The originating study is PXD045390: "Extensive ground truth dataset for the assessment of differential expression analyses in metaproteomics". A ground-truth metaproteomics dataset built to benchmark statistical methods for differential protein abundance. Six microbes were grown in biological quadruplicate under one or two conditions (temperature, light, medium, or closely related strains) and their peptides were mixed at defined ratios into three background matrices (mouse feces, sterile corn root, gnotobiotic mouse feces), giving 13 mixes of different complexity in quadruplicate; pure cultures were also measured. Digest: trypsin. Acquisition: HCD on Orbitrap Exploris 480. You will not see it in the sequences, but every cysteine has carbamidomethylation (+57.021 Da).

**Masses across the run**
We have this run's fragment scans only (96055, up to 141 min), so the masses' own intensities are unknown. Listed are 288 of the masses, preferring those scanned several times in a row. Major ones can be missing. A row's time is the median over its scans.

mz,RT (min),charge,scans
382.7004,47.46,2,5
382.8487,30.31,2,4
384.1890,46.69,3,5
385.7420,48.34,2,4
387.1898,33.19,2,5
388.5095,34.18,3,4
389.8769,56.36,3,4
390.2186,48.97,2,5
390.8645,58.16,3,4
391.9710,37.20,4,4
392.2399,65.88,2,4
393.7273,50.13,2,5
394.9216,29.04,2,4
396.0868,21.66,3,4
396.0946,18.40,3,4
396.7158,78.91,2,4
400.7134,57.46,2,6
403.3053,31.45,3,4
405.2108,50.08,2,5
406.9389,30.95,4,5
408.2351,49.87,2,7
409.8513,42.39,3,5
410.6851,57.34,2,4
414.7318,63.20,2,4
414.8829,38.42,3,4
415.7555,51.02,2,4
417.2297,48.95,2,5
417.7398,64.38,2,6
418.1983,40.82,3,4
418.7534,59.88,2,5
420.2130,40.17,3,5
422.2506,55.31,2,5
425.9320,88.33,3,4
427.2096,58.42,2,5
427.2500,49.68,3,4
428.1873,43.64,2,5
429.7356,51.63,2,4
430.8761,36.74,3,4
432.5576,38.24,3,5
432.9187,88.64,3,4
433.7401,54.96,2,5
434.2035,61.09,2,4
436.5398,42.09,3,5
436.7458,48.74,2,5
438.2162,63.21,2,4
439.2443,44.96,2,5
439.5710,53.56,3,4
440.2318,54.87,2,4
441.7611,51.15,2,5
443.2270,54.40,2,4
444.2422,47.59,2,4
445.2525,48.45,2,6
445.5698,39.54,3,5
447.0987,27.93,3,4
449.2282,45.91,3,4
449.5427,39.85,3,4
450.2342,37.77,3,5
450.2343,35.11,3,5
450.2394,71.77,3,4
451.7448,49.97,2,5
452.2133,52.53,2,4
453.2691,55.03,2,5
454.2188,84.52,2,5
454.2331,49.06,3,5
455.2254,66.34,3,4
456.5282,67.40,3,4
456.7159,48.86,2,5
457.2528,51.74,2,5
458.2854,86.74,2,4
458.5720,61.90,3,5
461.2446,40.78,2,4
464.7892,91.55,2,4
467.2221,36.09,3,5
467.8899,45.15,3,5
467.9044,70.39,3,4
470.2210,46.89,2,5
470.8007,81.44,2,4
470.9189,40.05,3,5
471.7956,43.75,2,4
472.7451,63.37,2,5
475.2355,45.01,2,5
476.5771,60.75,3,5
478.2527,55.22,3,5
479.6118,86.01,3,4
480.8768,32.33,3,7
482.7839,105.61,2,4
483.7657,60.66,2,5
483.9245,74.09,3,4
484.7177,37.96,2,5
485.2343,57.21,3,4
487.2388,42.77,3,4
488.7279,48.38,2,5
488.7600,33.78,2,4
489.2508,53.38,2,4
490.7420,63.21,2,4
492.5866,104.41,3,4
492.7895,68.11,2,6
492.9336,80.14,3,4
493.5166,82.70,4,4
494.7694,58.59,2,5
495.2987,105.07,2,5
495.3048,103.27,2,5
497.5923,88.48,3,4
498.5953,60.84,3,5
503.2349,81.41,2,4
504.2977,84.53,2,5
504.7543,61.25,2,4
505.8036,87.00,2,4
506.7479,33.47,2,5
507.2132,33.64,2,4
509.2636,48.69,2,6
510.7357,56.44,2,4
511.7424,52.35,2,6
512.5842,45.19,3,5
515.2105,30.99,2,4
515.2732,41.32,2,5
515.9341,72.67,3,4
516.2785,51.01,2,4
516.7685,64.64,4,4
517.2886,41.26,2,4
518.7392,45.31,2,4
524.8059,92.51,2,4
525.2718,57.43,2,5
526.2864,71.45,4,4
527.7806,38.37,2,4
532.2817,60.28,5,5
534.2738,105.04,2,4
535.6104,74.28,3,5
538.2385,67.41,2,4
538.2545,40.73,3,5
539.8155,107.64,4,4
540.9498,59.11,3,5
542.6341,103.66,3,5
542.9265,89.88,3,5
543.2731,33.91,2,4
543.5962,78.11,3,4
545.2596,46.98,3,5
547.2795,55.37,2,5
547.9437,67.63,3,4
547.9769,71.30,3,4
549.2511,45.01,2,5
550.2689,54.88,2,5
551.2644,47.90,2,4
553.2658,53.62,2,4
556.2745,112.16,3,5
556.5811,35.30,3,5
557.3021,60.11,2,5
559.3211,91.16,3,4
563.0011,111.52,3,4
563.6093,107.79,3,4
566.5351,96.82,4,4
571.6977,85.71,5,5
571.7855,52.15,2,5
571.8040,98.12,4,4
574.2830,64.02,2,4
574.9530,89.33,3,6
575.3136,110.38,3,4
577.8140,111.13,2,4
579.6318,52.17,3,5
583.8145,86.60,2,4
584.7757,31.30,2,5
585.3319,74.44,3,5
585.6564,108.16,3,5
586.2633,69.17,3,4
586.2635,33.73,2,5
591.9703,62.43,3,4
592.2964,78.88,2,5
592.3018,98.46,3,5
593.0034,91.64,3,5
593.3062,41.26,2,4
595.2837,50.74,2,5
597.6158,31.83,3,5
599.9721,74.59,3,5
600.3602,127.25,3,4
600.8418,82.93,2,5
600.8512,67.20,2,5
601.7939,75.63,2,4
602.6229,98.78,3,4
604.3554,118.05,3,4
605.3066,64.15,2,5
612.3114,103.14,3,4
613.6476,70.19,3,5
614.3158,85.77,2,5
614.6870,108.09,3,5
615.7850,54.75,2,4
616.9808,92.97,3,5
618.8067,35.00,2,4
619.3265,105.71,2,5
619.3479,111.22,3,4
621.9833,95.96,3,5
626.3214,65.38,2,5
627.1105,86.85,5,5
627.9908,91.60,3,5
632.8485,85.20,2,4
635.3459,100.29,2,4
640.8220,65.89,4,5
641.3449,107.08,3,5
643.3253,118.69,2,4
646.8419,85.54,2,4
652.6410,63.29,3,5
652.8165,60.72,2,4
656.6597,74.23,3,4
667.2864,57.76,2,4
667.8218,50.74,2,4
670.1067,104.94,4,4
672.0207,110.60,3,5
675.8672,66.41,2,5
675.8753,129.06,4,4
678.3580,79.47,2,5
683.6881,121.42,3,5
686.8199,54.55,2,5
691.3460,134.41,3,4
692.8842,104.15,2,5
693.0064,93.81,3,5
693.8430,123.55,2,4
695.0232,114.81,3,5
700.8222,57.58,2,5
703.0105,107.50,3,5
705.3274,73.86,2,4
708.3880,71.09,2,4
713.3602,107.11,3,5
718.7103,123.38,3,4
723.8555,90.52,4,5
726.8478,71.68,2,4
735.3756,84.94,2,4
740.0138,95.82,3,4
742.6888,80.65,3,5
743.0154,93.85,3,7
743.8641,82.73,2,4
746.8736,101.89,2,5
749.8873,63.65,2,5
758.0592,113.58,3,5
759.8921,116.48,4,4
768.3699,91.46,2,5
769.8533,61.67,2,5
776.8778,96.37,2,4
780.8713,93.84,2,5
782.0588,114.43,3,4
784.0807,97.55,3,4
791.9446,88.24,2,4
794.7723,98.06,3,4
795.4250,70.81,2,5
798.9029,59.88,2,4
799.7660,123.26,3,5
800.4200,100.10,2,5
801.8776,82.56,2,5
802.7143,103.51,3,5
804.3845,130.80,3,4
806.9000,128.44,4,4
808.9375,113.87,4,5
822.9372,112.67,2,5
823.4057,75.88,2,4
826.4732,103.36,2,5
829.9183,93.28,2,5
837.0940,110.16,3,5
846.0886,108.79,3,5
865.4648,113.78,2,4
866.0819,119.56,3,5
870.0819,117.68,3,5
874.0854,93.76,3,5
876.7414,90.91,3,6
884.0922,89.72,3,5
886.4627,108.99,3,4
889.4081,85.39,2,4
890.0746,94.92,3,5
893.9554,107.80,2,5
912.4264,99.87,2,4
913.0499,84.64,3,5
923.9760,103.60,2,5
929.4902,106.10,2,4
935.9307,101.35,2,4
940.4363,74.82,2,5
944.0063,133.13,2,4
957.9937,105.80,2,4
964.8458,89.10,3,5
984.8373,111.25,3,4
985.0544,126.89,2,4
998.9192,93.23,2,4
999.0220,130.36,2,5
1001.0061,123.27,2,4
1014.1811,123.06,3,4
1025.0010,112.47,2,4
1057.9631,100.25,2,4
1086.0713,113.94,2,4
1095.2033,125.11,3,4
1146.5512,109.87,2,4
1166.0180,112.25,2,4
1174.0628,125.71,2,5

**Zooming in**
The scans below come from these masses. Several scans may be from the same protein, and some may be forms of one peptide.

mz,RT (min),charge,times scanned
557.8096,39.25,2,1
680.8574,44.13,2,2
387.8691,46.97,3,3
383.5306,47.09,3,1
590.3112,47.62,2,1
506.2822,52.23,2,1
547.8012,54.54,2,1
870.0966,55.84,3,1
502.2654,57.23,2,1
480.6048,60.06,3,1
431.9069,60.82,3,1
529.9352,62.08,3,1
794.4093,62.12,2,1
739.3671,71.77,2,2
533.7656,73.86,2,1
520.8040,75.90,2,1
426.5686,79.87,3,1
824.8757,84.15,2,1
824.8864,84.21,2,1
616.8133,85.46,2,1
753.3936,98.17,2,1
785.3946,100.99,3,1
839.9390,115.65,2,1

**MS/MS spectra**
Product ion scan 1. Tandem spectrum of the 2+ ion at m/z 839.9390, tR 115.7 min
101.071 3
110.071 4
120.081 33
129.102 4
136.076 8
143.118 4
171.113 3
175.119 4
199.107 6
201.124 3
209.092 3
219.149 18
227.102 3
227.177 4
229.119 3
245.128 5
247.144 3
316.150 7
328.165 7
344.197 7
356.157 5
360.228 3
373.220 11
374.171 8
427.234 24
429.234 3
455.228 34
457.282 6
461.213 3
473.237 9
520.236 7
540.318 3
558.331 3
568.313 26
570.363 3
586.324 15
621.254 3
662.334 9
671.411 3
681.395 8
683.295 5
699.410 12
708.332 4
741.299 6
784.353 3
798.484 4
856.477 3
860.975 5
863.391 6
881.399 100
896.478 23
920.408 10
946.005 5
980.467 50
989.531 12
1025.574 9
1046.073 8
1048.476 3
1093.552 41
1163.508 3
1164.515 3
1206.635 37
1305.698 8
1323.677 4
Best match: EPFVLIVPTYSGDGGK - 99%
Protein: Protein NrdI (nrdI, Q1MBD4, Rhizobium johnstonii)
Labelled peaks: y6 at 520.236, y7 at 683.295, y8 at 784.353, y9 at 881.399, y10 at 980.467, y11 at 1093.552, y12 at 1206.635, y13 at 1305.698, b2 at 227.102, b3 at 374.171, b4 at 473.237, b5 at 586.324, b6 at 699.410, b7 at 798.484, y1-H2O at 129.102, y9-H2O at 863.391, b2-H2O at 209.092, b3-H2O at 356.157, b4-H2O at 455.228, b5-H2O at 568.313, b6-H2O at 681.395, a2 at 199.107, a5 at 558.331, a6 at 671.411, int(FV-CO) at 219.149, int(LI) at 227.177, int(PF) at 245.128, int(FV) at 247.144, int(PFV) at 344.197, int(FVL) at 360.228, int(PFVL) at 457.282, int(PFVLI) at 570.363, int(PTYSGD) at 621.254, F immonium at 120.081, Y immonium at 136.076
Probably mixed in: MPAVHGAPIHIGLPASIGIENLDQPDYGDPTR, charge 4, m/z 838.67; its peaks: y1 at 175.119, y3 at 373.220, y6 at 708.332, y8 at 920.408, y9 at 1048.476

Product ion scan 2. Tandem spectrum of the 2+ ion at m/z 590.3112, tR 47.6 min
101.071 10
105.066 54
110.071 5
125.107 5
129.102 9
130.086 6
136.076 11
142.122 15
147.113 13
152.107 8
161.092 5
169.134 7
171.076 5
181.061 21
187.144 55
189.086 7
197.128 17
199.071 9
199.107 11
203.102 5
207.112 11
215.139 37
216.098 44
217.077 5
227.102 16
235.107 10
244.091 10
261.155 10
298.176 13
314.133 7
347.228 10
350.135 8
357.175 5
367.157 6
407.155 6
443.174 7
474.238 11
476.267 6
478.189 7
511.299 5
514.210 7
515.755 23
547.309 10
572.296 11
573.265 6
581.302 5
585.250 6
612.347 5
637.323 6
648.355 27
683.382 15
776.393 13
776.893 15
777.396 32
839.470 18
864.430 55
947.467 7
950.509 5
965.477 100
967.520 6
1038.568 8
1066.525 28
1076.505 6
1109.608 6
Best match: LTTSETAESLK - 99%
Protein: PRC family protein (RL0913, Q1MKU4, Rhizobium johnstonii)
Labelled peaks: y1 at 147.113, y3 at 347.228, y4 at 476.267, y5 at 547.309, y6 at 648.355, y7 at 777.396, y8 at 864.430, y9 at 965.477, y10 at 1066.525, b2 at 215.139, y1-H2O at 129.102, y1-NH3 at 130.086, y9-H2O at 947.467, y9-H2O^2 at 474.238, b2-H2O at 197.128, b3-H2O at 298.176, a2 at 187.144, p-H2O^2 at 581.302, int(TS-CO) at 161.092, int(TS-H2O) at 171.076, int(TS) at 189.086, int(TT) at 203.102
Probably mixed in: SQPESEAAQGVATHINK, charge 3, m/z 589.63; its peaks: b2 at 216.098, y2 at 261.155, y4 at 511.299, y5 at 612.347, y6 at 683.382, y8 at 839.470, y10 at 1038.568, y11 at 1109.608

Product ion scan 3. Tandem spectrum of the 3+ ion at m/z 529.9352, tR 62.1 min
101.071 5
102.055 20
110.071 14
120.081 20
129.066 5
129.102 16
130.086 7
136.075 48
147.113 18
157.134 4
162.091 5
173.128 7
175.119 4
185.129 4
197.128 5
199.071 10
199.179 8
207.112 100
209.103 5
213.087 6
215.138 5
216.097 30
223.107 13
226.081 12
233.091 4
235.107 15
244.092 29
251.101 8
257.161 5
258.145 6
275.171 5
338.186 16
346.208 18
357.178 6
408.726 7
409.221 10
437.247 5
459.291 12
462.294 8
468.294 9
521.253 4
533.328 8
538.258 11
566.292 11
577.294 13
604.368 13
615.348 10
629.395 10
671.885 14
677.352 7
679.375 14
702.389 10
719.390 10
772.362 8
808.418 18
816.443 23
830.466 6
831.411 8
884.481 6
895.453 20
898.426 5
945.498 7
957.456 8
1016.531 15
Best match: SFTVHAEPDAATTLK - 90%
Protein: Transmembrane fixG protein (fixG2, Q1M8X4, Rhizobium johnstonii)
Labelled peaks: y1 at 147.113, y4 at 462.294, y5 at 533.328, y6 at 604.368, y7 at 719.390, y8 at 816.443, y8^2 at 408.726, y9 at 945.498, y10 at 1016.531, y11^2 at 577.294, y13^2 at 677.352, b2 at 235.107, b7 at 772.362, y1-H2O at 129.102, y1-NH3 at 130.086, a2 at 207.112, int(TVHA) at 409.221, E immonium at 102.055, H immonium at 110.071, F immonium at 120.081
Probably mixed in: YSELEVYR, charge 2, m/z 529.76; its peaks: y1 at 175.119, b2 at 251.101, y3 at 437.247, y4 at 566.292, y5 at 679.375, y6 at 808.418, y7 at 895.453

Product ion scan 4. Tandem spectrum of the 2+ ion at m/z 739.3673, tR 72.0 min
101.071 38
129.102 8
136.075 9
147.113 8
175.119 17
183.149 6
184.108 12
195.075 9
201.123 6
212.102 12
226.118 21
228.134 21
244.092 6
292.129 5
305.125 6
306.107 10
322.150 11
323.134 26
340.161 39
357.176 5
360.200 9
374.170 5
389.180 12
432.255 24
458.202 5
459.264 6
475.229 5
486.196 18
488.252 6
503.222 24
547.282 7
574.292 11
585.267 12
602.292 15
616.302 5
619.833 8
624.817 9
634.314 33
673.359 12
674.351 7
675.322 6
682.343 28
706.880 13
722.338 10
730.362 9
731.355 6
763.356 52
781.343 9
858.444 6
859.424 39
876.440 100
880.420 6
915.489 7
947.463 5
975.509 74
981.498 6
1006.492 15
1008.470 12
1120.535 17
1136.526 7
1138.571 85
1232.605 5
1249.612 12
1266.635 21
Best match: NPQYVLESDGSLR - 90%; or NPQYVLESDGSIR - 10%
Protein: Transmembrane fixG protein (fixG2, Q1M8X4, Rhizobium johnstonii)
Labelled peaks (best match): y1 at 175.119, y4 at 432.255, y5 at 547.282, y6 at 634.314, y7 at 763.356, y8 at 876.440, y9 at 975.509, y10 at 1138.571, y11 at 1266.635, y12^2 at 682.343, b2 at 212.102, b3 at 340.161, b4 at 503.222, b5 at 602.292, y6-H2O at 616.302, y11-NH3 at 1249.612, y11-H2O^2 at 624.817, b2-NH3 at 195.075, b3-H2O at 322.150, b3-NH3 at 323.134, b4-NH3 at 486.196, b5-NH3 at 585.267, a2 at 184.108, a4 at 475.229, p-H2O^2 at 730.362, int(SL) at 201.123, int(PQ) at 226.118, int(QY) at 292.129, int(PQY) at 389.180, int(PQYV) at 488.252, Q immonium at 101.071, Y immonium at 136.075

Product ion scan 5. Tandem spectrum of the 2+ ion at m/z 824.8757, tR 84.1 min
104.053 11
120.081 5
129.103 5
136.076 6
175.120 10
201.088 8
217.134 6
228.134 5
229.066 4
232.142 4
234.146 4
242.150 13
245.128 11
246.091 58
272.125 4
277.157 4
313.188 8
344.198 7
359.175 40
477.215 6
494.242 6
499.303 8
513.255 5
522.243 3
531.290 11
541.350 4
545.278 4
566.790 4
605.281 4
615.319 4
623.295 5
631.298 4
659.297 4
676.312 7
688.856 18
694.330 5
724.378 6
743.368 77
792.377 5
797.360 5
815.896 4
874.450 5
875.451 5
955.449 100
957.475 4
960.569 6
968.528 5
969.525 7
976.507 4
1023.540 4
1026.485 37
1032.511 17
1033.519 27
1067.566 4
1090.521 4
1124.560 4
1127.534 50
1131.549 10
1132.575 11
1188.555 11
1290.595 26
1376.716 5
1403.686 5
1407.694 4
Best match: MNLYTAPDPDNIER - 90%
Protein: Transmembrane fixG protein (fixG2, Q1M8X4, Rhizobium johnstonii)
Labelled peaks: y1 at 175.120, y4 at 531.290, y6 at 743.368, y8 at 955.449, y9 at 1026.485, y10 at 1127.534, y11 at 1290.595, y12 at 1403.686, b2 at 246.091, b3 at 359.175, b4 at 522.243, b6 at 694.330, b2-NH3 at 229.066, b5-H2O at 605.281, b6-H2O at 676.312, a4 at 494.242, int(NL) at 228.134, int(LY) at 277.157, M immonium at 104.053, Y immonium at 136.076
Probably mixed in: AEAPFVGTGM(+15.99)EPVVAR, charge 2, m/z 823.91; its peaks: b2 at 201.088, b3 at 272.125, y5 at 541.350, y8 at 874.450, y10 at 1032.511

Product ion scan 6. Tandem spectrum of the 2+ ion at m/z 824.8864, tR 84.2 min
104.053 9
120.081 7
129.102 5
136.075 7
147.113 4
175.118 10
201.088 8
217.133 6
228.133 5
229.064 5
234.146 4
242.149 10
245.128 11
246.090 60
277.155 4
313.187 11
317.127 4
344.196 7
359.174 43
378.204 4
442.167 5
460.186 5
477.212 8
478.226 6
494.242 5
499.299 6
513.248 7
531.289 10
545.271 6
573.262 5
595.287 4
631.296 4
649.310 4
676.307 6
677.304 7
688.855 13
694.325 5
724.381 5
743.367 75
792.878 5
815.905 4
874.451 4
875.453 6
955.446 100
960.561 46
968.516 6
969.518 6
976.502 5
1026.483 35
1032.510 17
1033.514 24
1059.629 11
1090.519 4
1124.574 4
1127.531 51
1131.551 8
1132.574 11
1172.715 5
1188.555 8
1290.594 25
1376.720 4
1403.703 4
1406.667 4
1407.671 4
The same precursor as scan 5 and at about the same time. Recurring here: scan 5's b6, y1, y4, y6, y8, y9, y10 and y11.
Best match: MNLYTAPDPDNIER - 99%
Protein: Transmembrane fixG protein (fixG2, Q1M8X4, Rhizobium johnstonii)
Labelled peaks: y1 at 175.118, y4 at 531.289, y6 at 743.367, y8 at 955.446, y8^2 at 478.226, y9 at 1026.483, y10 at 1127.531, y11 at 1290.594, b2 at 246.090, b3 at 359.174, b6 at 694.325, b2-NH3 at 229.064, b6-H2O at 676.307, int(NL) at 228.133, int(LY) at 277.155, int(LYT) at 378.204, M immonium at 104.053, Y immonium at 136.075
Probably mixed in: QGGSFIVPPNLVHGVK, charge 2, m/z 824.96; its peaks: y1 at 147.113, b5 at 477.212, y9 at 960.561, y10 at 1059.629, y11 at 1172.715

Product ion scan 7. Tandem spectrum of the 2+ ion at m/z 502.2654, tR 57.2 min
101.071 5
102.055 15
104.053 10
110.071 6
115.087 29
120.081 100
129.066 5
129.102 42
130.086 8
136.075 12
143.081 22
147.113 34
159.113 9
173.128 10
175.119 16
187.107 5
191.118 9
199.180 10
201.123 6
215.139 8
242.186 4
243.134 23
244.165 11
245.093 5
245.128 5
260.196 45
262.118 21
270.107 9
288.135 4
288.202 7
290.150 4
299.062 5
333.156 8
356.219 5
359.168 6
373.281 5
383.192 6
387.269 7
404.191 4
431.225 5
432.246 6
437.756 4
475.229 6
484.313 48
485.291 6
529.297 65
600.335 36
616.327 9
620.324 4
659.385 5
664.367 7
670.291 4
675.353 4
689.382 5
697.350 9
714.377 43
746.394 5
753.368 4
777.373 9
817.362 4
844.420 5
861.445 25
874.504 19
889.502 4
Best match: AAFNAPGDIK - 99%
Protein: Transmembrane fixG protein (fixG2, Q1M8X4, Rhizobium johnstonii)
Labelled peaks: y1 at 147.113, y2 at 260.196, y4 at 432.246, y5 at 529.297, y6 at 600.335, y7 at 714.377, y8 at 861.445, y8^2 at 431.225, b2 at 143.081, b3 at 290.150, b4 at 404.191, b5 at 475.229, y1-H2O at 129.102, y1-NH3 at 130.086, y2-H2O at 242.186, y7-NH3 at 697.350, y8-NH3 at 844.420, a2 at 115.087, int(FN) at 262.118, int(PGD) at 270.107, int(AFN) at 333.156, int(PGDI) at 383.192, F immonium at 120.081

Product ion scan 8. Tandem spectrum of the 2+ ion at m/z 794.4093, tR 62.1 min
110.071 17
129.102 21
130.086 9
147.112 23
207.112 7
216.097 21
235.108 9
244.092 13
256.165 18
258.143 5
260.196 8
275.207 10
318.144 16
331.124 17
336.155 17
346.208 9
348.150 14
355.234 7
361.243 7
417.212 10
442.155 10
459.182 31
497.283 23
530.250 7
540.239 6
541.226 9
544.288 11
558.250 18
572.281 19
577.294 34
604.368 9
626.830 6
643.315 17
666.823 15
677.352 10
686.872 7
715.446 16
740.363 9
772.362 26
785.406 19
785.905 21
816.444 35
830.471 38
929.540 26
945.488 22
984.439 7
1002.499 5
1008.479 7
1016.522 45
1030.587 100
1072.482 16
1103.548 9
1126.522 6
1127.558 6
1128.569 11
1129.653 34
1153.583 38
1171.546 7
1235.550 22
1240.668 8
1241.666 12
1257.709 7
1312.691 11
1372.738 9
The same neutral mass as scan 3, in a different charge state and at about the same time. The peaks in common include that scan's b7, y1, y6, y8, y9, y10, y11^2 and y13^2.
Best match: SFTVHAEPDAATTLK - 90%
Protein: Transmembrane fixG protein (fixG2, Q1M8X4, Rhizobium johnstonii)
Labelled peaks: y1 at 147.112, y2 at 260.196, y3 at 361.243, y6 at 604.368, y8 at 816.444, y9 at 945.488, y10 at 1016.522, y11 at 1153.583, y11^2 at 577.294, y12^2 at 626.830, y13^2 at 677.352, b2 at 235.108, b3 at 336.155, b5 at 572.281, b6 at 643.315, b7 at 772.362, b9 at 984.439, b11 at 1126.522, y1-H2O at 129.102, y1-NH3 at 130.086, b3-H2O at 318.144, b4-H2O at 417.212, a2 at 207.112, a5 at 544.288, H immonium at 110.071
Probably mixed in: AALVYGQM(+15.99)NEPPGAR, charge 2, m/z 795.39; its peaks: b3 at 256.165, b4 at 355.234, y5 at 497.283, y7 at 740.363, y10 at 1072.482, y11 at 1235.550

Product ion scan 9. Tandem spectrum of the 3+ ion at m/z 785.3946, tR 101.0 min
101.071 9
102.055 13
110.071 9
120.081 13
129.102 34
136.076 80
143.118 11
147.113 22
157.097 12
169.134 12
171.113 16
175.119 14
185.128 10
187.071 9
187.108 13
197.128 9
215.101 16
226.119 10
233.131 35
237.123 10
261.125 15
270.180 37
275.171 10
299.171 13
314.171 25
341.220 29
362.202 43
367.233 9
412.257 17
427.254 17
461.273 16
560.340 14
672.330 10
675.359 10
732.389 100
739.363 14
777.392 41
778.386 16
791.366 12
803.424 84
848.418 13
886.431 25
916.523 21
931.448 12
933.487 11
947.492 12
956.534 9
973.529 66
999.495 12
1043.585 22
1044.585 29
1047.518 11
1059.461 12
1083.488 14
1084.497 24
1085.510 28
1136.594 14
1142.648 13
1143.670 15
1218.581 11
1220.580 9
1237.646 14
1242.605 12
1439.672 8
Best match: GVIAAGNSNFGETYGLAGDVVSQK - 99%
Protein: Protein NrdI (nrdI, Q1MBD4, Rhizobium johnstonii)
Labelled peaks: y1 at 147.113, y2 at 275.171, y3 at 362.202, y4 at 461.273, y5 at 560.340, y6 at 675.359, y7 at 732.389, y8 at 803.424, y9 at 916.523, y10 at 973.529, y11 at 1136.594, y12 at 1237.646, y17^2 at 886.431, b2 at 157.097, b3 at 270.180, b4 at 341.220, b5 at 412.257, b10 at 931.448, b13 at 1218.581, y15-NH3^2 at 777.392, a2 at 129.102, int(GL-CO) at 143.118, int(GL) at 171.113, int(IA) at 185.128, int(GE) at 187.071, int(VS) at 187.108, int(GLAG) at 299.171, Q immonium at 101.071, E immonium at 102.055, F immonium at 120.081, Y immonium at 136.076
Probably mixed in: VDVLVSNAGIQIVNK, charge 2, m/z 784.95; its peaks: b2 at 215.101, b3 at 314.171, b4 at 427.254, y10 at 1043.585, y11 at 1142.648

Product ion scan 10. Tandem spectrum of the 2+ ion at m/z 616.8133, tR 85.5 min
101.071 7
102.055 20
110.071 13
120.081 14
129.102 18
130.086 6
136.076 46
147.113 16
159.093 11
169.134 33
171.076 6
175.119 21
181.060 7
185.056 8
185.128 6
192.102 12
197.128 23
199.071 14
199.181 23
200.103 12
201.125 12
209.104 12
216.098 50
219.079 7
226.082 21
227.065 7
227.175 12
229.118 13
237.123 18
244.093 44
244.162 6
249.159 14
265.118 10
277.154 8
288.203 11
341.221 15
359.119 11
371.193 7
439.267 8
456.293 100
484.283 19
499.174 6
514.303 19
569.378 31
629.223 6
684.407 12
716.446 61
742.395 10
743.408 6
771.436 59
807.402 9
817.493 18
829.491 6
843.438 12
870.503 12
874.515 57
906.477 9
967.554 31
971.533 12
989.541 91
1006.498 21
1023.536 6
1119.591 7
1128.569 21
Best match: NEDGTFIPAIR - 90%
Protein: a variant or close relative of Transmembrane fixG protein (fixG2, Q1M8X4, Rhizobium johnstonii)
Labelled peaks: y1 at 175.119, y2 at 288.203, y4 at 456.293, y5 at 569.378, y6 at 716.446, y7 at 817.493, y8 at 874.515, y9 at 989.541, b2 at 244.093, b3 at 359.119, y4-NH3 at 439.267, y9-H2O at 971.533, b2-H2O at 226.082, b2-NH3 at 227.065, b5-H2O at 499.174, a2 at 216.098, int(AI) at 185.128, E immonium at 102.055, F immonium at 120.081
Probably mixed in: YTPVSGIPELR, charge 2, m/z 616.34; its peaks: b2 at 265.118, y6 at 684.407, y7 at 771.436, y8 at 870.503, y9 at 967.554

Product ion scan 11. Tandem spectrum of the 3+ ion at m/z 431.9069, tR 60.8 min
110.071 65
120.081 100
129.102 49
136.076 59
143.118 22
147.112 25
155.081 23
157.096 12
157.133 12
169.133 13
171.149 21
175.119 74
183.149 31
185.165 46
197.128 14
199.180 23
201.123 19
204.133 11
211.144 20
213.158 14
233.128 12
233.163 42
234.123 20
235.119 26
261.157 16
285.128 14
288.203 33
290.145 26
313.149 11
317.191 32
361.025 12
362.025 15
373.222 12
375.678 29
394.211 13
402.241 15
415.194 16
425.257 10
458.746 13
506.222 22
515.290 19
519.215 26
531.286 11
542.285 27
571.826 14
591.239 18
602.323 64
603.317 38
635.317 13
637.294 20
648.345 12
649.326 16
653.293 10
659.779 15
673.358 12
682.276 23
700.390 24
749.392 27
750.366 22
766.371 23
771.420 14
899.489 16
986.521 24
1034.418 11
Best match: IPPSGAAGAFHIR - 99%
Protein: Protein NrdI (nrdI, Q1MBD4, Rhizobium johnstonii)
Labelled peaks: y1 at 175.119, y2 at 288.203, y3 at 425.257, y6 at 700.390, y7 at 771.420, y9 at 899.489, y10 at 986.521, y11^2 at 542.285, y12^3 at 394.211, b2 at 211.144, a2 at 183.149, int(PSGA) at 313.149, H immonium at 110.071, F immonium at 120.081

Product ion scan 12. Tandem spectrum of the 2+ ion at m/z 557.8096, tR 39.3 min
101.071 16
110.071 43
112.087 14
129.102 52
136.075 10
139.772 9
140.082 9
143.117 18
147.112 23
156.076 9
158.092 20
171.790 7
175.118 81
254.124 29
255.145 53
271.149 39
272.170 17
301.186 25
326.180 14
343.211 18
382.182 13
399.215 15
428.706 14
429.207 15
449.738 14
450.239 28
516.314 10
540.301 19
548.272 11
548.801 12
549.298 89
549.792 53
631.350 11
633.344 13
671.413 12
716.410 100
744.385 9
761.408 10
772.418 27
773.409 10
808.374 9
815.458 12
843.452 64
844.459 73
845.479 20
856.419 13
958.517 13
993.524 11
Best match: NRQPLYAPR - 99%
Protein: Transmembrane fixG protein (fixG2, Q1M8X4, Rhizobium johnstonii)
Labelled peaks: y1 at 175.118, y2 at 272.170, y3 at 343.211, y6 at 716.410, y7 at 844.459, b2 at 271.149, b3 at 399.215, b6 at 772.418, b7 at 843.452, y1-NH3 at 158.092, y2-NH3 at 255.145, y3-NH3 at 326.180, b2-NH3 at 254.124, b3-NH3 at 382.182, a7 at 815.458, p-H2O^2 at 548.801, p-NH3^2 at 549.298, Q immonium at 101.071, R-NH3 immonium at 112.087, Y immonium at 136.075

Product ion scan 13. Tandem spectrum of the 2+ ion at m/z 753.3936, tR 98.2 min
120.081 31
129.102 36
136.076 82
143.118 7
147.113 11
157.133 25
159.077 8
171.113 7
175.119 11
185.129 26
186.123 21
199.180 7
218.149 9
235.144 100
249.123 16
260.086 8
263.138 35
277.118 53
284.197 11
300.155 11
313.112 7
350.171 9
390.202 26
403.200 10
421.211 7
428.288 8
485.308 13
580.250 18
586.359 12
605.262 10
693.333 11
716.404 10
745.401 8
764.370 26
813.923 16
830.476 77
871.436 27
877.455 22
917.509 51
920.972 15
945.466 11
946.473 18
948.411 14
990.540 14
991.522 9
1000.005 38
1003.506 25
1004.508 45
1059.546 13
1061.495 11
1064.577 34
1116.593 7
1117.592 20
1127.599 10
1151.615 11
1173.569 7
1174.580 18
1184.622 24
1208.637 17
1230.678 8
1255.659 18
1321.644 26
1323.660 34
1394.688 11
Best match: FELLGTEADVANVK - 90%
Protein: Protein NrdI (nrdI, Q1MBD4, Rhizobium johnstonii)
Labelled peaks: y1 at 147.113, y10 at 1003.506, y11 at 1116.593, b2 at 277.118, b3 at 390.202, y1-H2O at 129.102, a2 at 249.123, F immonium at 120.081

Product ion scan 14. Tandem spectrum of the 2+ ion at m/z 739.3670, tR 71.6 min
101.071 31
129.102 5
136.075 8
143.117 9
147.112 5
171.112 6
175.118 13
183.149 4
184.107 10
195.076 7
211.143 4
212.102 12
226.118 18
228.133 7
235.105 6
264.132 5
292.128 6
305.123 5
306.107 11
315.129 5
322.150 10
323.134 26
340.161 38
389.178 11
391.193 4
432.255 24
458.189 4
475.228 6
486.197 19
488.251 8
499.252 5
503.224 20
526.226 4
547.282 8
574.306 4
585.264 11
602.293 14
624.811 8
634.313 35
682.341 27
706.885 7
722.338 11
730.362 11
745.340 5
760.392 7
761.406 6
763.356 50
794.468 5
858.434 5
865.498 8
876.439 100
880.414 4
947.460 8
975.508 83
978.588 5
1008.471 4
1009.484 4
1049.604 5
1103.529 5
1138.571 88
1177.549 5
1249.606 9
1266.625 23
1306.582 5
The same precursor as scan 4 and at about the same time. The peaks in common include scan 4's y5, y6, y7, y8, y9, y10, y11 and y12^2.
Best match: NPQYVLESDGSLR - 90%; or NPQYVLESDGSIR - 10%
Protein: Transmembrane fixG protein (fixG2, Q1M8X4, Rhizobium johnstonii)
Labelled peaks (best match): y1 at 175.118, y4 at 432.255, y5 at 547.282, y6 at 634.313, y7 at 763.356, y8 at 876.439, y9 at 975.508, y10 at 1138.571, y11 at 1266.625, y12^2 at 682.341, b2 at 212.102, b3 at 340.161, b4 at 503.224, b5 at 602.293, y7-H2O at 745.340, y8-H2O at 858.434, y11-NH3 at 1249.606, y11-H2O^2 at 624.811, b2-NH3 at 195.076, b3-H2O at 322.150, b3-NH3 at 323.134, b4-NH3 at 486.197, b5-NH3 at 585.264, a2 at 184.107, a4 at 475.228, p-H2O^2 at 730.362, int(PQ) at 226.118, int(QY-CO) at 264.132, int(QY) at 292.128, int(PQY) at 389.178, int(PQYV) at 488.251, Q immonium at 101.071, Y immonium at 136.075
Probably mixed in: ADQLAIAHAAQIVR, charge 2, m/z 738.92; its peaks: b3 at 315.129, b5 at 499.252, y8 at 865.498, y9 at 978.588

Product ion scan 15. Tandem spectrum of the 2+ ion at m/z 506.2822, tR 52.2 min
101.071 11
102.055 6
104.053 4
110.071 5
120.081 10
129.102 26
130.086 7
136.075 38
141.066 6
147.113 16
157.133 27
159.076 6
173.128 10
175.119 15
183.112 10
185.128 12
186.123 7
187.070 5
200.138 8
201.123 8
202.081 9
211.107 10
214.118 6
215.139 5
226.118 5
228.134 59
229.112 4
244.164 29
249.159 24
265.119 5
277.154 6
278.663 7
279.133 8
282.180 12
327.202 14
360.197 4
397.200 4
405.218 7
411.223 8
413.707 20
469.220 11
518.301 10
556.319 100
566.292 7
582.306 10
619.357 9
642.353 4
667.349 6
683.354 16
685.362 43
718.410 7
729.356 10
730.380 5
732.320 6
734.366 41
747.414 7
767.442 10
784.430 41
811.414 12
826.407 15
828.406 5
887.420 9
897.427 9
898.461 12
Best match: LNVEPVNAR - 99%
Protein: Transmembrane fixG protein (fixG2, Q1M8X4, Rhizobium johnstonii)
Labelled peaks: y1 at 175.119, y3 at 360.197, y5 at 556.319, y5^2 at 278.663, y6 at 685.362, y7 at 784.430, y8 at 898.461, b2 at 228.134, b3 at 327.202, y6-H2O at 667.349, b2-NH3 at 211.107, a2 at 200.138, E immonium at 102.055
Probably mixed in: SNQTLFM(+15.99)R, charge 2, m/z 506.75; its peaks: b2 at 202.081, y3 at 469.220, y4 at 582.306, y5 at 683.354, y6 at 811.414

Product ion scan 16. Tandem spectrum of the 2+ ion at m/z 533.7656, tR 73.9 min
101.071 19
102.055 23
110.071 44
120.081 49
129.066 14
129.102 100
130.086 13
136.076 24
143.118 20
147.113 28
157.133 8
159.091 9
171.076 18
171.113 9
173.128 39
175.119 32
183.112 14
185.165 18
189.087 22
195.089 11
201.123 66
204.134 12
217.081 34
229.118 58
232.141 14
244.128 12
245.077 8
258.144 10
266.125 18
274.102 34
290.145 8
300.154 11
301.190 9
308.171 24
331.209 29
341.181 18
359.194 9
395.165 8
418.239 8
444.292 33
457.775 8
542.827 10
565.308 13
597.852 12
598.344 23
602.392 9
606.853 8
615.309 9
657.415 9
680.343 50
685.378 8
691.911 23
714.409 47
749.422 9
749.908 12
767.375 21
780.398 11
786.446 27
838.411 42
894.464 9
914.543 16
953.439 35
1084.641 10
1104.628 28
Best match: LDASPMSFAK - 90%
Protein: a variant or close relative of Transmembrane fixG protein (fixG2, Q1M8X4, Rhizobium johnstonii)
Labelled peaks: y1 at 147.113, y6 at 680.343, y7 at 767.375, y8 at 838.411, y9 at 953.439, b2 at 229.118, b3 at 300.154, y1-H2O at 129.102, y1-NH3 at 130.086, a2 at 201.123, F immonium at 120.081
Probably mixed in: TDGLQGLKENVIVGR, charge 3, m/z 533.63; its peaks: y1 at 175.119, b2 at 217.081, y2 at 232.141, b3 at 274.102, y3 at 331.209, y4 at 444.292, y7 at 786.446, y8 at 914.543, y10 at 1084.641

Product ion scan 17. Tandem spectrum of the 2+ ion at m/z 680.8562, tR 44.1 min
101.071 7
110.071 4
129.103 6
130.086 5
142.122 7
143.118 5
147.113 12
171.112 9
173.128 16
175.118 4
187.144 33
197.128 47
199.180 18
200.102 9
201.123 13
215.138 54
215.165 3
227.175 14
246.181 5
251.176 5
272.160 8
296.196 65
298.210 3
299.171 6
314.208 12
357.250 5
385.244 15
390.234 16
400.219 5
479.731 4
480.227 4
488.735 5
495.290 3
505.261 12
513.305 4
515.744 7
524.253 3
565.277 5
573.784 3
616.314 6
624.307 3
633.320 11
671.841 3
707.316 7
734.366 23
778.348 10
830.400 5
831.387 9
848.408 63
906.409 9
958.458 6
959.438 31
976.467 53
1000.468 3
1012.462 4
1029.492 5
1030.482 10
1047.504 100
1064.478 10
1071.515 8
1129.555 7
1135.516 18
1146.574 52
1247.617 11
Best match: ITVAQNTQDGSVK - 99%
Protein: PRC family protein (RL0913, Q1MKU4, Rhizobium johnstonii)
Labelled peaks: y1 at 147.113, y2 at 246.181, y4 at 390.234, y5 at 505.261, y6 at 633.320, y7 at 734.366, y8 at 848.408, y9 at 976.467, y9^2 at 488.735, y10 at 1047.504, y10^2 at 524.253, y11 at 1146.574, y11^2 at 573.784, y12 at 1247.617, y12^2 at 624.307, b2 at 215.138, b3 at 314.208, b4 at 385.244, b5 at 513.305, y1-H2O at 129.103, y1-NH3 at 130.086, y8-H2O at 830.400, y8-NH3 at 831.387, y9-H2O at 958.458, y9-NH3 at 959.438, y9-H2O^2 at 479.731, y9-NH3^2 at 480.227, y10-H2O at 1029.492, y10-NH3 at 1030.482, y10-NH3^2 at 515.744, y11-NH3 at 1129.555, y11-NH3^2 at 565.277, b2-H2O at 197.128, b3-H2O at 296.196, b5-H2O at 495.290, a2 at 187.144, a4 at 357.250, int(VA-CO) at 143.118, int(VA) at 171.112, int(TV-CO) at 173.128, int(AQ) at 200.102, int(TV) at 201.123, int(TVA) at 272.160, int(VAQ) at 299.171, int(TVAQ) at 400.219, Q immonium at 101.071
Probably mixed in: IIASAQAQM(+15.99)QER, charge 2, m/z 681.35; its peaks: y1 at 175.118, b2 at 227.175, b3 at 298.210, y5 at 707.316, y6 at 778.348, y7 at 906.409, y9 at 1064.478, y10 at 1135.516

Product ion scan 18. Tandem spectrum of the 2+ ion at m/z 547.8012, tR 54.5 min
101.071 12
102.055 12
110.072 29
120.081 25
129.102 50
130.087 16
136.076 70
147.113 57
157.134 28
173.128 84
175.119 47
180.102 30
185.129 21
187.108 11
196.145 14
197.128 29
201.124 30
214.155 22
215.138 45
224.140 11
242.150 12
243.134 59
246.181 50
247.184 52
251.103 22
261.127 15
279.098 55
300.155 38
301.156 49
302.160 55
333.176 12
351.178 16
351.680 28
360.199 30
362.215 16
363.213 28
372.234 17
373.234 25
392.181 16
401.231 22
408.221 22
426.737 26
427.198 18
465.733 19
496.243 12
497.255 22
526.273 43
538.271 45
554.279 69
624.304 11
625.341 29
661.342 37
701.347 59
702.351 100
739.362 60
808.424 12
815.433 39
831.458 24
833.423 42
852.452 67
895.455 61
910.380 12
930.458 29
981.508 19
Best match: LELNVVHDR - 99%
Protein: Transmembrane fixG protein (fixG2, Q1M8X4, Rhizobium johnstonii)
Labelled peaks: y1 at 175.119, y4 at 526.273, y5 at 625.341, y7^2 at 426.737, y8 at 981.508, b2 at 243.134, a2 at 215.138, E immonium at 102.055, H immonium at 110.072
Probably mixed in: YDIFGHGGAR, charge 2, m/z 546.76; its peaks: b2 at 279.098, y4 at 360.199, b3 at 392.181, y5 at 497.255, y6 at 554.279, y7 at 701.347

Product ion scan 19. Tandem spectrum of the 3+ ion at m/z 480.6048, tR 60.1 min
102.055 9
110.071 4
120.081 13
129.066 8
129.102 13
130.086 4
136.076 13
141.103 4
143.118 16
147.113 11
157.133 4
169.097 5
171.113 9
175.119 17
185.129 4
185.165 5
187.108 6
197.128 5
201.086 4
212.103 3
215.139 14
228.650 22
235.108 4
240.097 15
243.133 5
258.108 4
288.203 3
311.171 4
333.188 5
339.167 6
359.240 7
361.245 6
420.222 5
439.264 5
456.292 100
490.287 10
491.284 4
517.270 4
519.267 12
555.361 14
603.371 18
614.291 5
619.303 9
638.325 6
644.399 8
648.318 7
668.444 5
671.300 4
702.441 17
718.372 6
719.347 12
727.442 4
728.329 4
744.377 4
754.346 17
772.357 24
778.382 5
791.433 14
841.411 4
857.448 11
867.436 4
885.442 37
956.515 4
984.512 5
Best match: VRNEDGTLVPAIR - 99%
Protein: Transmembrane fixG protein (fixG2, Q1M8X4, Rhizobium johnstonii)
Labelled peaks: y1 at 175.119, y2 at 288.203, y3 at 359.240, y4 at 456.292, y4^2 at 228.650, y5 at 555.361, y6 at 668.444, b5 at 614.291, b7 at 772.357, b8 at 885.442, b9 at 984.512, y4-NH3 at 439.264, b2-NH3^2 at 120.081, b7-H2O at 754.346, b8-H2O at 867.436, a8 at 857.448, a9 at 956.515, int(PA-CO) at 141.103, int(AI-CO) at 157.133, int(PA) at 169.097, int(AI) at 185.129, int(VP) at 197.128, int(TL) at 215.139, E immonium at 102.055

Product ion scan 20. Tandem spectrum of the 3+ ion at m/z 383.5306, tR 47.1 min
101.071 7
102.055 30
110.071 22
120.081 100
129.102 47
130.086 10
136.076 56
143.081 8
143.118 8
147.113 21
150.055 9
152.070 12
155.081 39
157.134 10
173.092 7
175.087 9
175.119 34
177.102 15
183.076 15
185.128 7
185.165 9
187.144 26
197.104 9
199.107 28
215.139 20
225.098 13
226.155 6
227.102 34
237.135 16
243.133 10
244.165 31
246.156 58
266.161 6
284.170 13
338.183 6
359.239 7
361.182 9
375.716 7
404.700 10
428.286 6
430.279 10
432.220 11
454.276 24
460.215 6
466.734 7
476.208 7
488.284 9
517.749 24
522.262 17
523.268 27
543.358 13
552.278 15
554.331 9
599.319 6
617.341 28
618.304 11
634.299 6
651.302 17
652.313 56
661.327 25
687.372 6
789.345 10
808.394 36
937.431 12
Best match: IPEFGKDDAR via the M+1 peak - 99%
Protein: Transmembrane fixG protein (fixG2, Q1M8X4, Rhizobium johnstonii)
Labelled peaks: y1 at 175.119, y2 at 246.156, y3 at 361.182, y4 at 476.208, y6 at 661.327, y7 at 808.394, y7^2 at 404.700, y8 at 937.431, y9^2 at 517.749, y8-H2O^2 at 460.215, E immonium at 102.055, F immonium at 120.081

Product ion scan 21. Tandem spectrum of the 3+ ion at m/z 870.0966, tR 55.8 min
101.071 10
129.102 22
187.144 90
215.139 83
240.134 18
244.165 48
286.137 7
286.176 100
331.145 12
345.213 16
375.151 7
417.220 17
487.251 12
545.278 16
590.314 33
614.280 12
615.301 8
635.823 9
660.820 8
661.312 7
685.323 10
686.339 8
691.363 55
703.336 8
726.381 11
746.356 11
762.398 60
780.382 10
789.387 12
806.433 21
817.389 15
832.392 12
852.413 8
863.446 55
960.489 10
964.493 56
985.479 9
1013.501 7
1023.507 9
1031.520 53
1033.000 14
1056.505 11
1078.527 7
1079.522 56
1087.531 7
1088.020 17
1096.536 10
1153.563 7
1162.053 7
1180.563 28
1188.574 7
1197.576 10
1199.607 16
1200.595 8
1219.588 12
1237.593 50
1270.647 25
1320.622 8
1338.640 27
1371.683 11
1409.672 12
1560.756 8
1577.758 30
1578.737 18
Best match: TLAMQSAEKAPAATGTDTTATGSTTPK - 99%
Protein: PRC family protein (RL0913, Q1MKU4, Rhizobium johnstonii)
Labelled peaks: y2 at 244.165, y3 at 345.213, y6 at 590.314, y7 at 691.363, y8 at 762.398, y9 at 863.446, y10 at 964.493, y11 at 1079.522, y12 at 1180.563, y13 at 1237.593, y14 at 1338.640, y15 at 1409.672, y17 at 1577.758, y17^2 at 789.387, y23^2 at 1096.536, y24^2 at 1162.053, y25^2 at 1197.576, b2 at 215.139, b3 at 286.176, b4 at 417.220, b5 at 545.278, b7 at 703.336, b8 at 832.392, b9 at 960.489, b10 at 1031.520, b12 at 1199.607, b13 at 1270.647, b13^2 at 635.823, b14 at 1371.683, b14^2 at 686.339, y1-H2O at 129.102, y13-H2O at 1219.588, y14-H2O at 1320.622, y14-H2O^2 at 660.820, y14-NH3^2 at 661.312, y17-NH3 at 1560.756, y17-H2O^2 at 780.382, y22-H2O^2 at 1023.507, y23-H2O^2 at 1087.531, y23-NH3^2 at 1088.020, y25-H2O^2 at 1188.574, b7-H2O at 685.323, b10-H2O at 1013.501, a2 at 187.144, int(APA) at 240.134, int(AMQ) at 331.145, int(TGTD) at 375.151, Q immonium at 101.071

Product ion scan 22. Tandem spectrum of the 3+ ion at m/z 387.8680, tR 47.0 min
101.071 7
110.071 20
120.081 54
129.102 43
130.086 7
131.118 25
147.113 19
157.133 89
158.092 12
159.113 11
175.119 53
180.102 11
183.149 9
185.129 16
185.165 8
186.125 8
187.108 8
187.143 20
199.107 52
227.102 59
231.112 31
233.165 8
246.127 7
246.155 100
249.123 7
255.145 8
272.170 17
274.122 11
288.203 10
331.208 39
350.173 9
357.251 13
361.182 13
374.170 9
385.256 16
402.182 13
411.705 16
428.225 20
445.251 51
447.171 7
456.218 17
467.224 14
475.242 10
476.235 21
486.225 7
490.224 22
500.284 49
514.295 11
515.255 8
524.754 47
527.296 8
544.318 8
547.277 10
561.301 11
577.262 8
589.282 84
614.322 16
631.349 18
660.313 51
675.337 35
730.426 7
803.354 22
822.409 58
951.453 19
Best match: IPEFGKEDAR - 99%
Protein: a variant or close relative of Transmembrane fixG protein (fixG2, Q1M8X4, Rhizobium johnstonii)
Labelled peaks: y1 at 175.119, y2 at 246.155, y3 at 361.182, y4 at 490.224, y6 at 675.337, y7 at 822.409, y7^2 at 411.705, y8 at 951.453, y8^2 at 476.235, y9^2 at 524.754, y9^3 at 350.173, y1-NH3 at 158.092, y8-H2O^2 at 467.224, a2 at 183.149, int(PEF) at 374.170, F immonium at 120.081

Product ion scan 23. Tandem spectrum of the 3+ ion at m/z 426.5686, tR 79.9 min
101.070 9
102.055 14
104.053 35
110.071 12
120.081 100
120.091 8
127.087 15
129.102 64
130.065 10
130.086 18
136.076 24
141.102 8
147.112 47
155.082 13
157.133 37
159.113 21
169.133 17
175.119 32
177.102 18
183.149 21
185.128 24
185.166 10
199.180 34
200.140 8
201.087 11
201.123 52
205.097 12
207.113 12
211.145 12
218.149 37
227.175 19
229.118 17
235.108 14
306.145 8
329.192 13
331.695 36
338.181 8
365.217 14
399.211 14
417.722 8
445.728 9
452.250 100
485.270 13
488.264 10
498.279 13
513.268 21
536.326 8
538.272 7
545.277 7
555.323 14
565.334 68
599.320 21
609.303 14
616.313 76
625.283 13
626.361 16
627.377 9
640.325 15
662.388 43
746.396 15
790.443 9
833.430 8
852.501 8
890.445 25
Best match: MKLDAGPLSFAK - 98%
Protein: Transmembrane fixG protein (fixG2, Q1M8X4, Rhizobium johnstonii)
Labelled peaks: y1 at 147.112, y2 at 218.149, y3 at 365.217, y4 at 452.250, y5 at 565.334, y6 at 662.388, y6^2 at 331.695, y8 at 790.443, b6 at 616.313, y1-H2O at 129.102, y1-NH3 at 130.086, y2-H2O at 200.140, y2-NH3 at 201.123, int(GP-CO) at 127.087, int(GP) at 155.082, int(PL-CO) at 183.149, int(SF-CO) at 207.113, int(PL) at 211.145, int(LD) at 229.118, int(SF) at 235.108, int(SFA) at 306.145, M immonium at 104.053, F immonium at 120.081

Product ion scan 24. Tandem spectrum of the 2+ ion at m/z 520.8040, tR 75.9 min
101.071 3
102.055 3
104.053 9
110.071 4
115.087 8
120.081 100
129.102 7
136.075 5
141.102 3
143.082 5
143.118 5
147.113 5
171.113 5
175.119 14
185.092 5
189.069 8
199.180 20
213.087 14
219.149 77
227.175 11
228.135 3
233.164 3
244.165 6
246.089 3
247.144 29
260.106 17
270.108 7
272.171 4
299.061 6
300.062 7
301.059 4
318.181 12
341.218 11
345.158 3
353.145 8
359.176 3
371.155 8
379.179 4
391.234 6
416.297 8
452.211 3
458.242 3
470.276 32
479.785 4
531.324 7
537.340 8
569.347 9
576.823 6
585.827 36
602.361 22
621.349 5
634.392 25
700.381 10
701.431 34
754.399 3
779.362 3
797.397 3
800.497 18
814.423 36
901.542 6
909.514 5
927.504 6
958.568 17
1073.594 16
Best match: ILNMVPTPR - 90%
Protein: a variant or close relative of Transmembrane fixG protein (fixG2, Q1M8X4, Rhizobium johnstonii)
Labelled peaks: y1 at 175.119, y2 at 272.171, y4 at 470.276, y6 at 700.381, y7 at 814.423, y8 at 927.504, b2 at 227.175, b3 at 341.218, y7-NH3 at 797.397, a2 at 199.180, int(NMV) at 345.158, int(LNM) at 359.176, int(LNMV) at 458.242, M immonium at 104.053
Probably mixed in: FVAAPDGTVVADLKR, charge 3, m/z 520.29; its peaks: b2 at 247.144, b3 at 318.181, y3 at 416.297, y4 at 531.324, y5 at 602.361, y6 at 701.431, y7 at 800.497, y8 at 901.542, y9 at 958.568, y10 at 1073.594

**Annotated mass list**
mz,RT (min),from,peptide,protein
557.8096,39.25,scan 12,NRQPLYAPR,fixG2
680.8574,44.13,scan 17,ITVAQNTQDGSVK,PRC family protein (Q1MKU4)
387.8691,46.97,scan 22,IPEFGKEDAR,a variant or close relative of fixG2
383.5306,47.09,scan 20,IPEFGKDDAR via the M+1 peak,fixG2
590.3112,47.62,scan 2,LTTSETAESLK,PRC family protein (Q1MKU4)
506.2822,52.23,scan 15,LNVEPVNAR,fixG2
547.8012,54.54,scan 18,LELNVVHDR,fixG2
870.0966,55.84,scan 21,TLAMQSAEKAPAATGTDTTATGSTTPK,PRC family protein (Q1MKU4)
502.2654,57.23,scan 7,AAFNAPGDIK,fixG2
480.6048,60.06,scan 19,VRNEDGTLVPAIR,fixG2
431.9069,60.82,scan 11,IPPSGAAGAFHIR,nrdI
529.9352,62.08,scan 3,SFTVHAEPDAATTLK,fixG2
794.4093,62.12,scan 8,SFTVHAEPDAATTLK,fixG2
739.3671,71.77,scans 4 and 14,NPQYVLESDGSLR,fixG2
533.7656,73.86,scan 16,LDASPMSFAK,a variant or close relative of fixG2
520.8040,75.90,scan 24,ILNMVPTPR,a variant or close relative of fixG2
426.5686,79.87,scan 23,MKLDAGPLSFAK,fixG2
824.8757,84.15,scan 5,MNLYTAPDPDNIER,fixG2
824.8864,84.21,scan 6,MNLYTAPDPDNIER,fixG2
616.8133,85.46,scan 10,NEDGTFIPAIR,a variant or close relative of fixG2
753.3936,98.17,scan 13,FELLGTEADVANVK,nrdI
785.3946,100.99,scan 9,GVIAAGNSNFGETYGLAGDVVSQK,nrdI
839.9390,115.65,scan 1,EPFVLIVPTYSGDGGK,nrdI

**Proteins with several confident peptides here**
- Scans 1, 9, 11 and 13: 4 peptides of Protein NrdI (nrdI, Q1MBD4, Rhizobium johnstonii). These scans cover residues 28-56, 78-101 and 110-123 of its 135 residues.
- Scans 2, 17 and 21: 3 peptides of PRC family protein (RL0913, Q1MKU4, Rhizobium johnstonii). These scans cover residues 145-168 and 175-201 of its 201 residues.
- Scans 3, 4, 5, 6, 7, 8, 10, 12, 14, 15, 16, 18, 19, 20, 22, 23 and 24: 14 peptides of Transmembrane fixG protein (fixG2, Q1M8X4, Rhizobium johnstonii) or of its close relatives.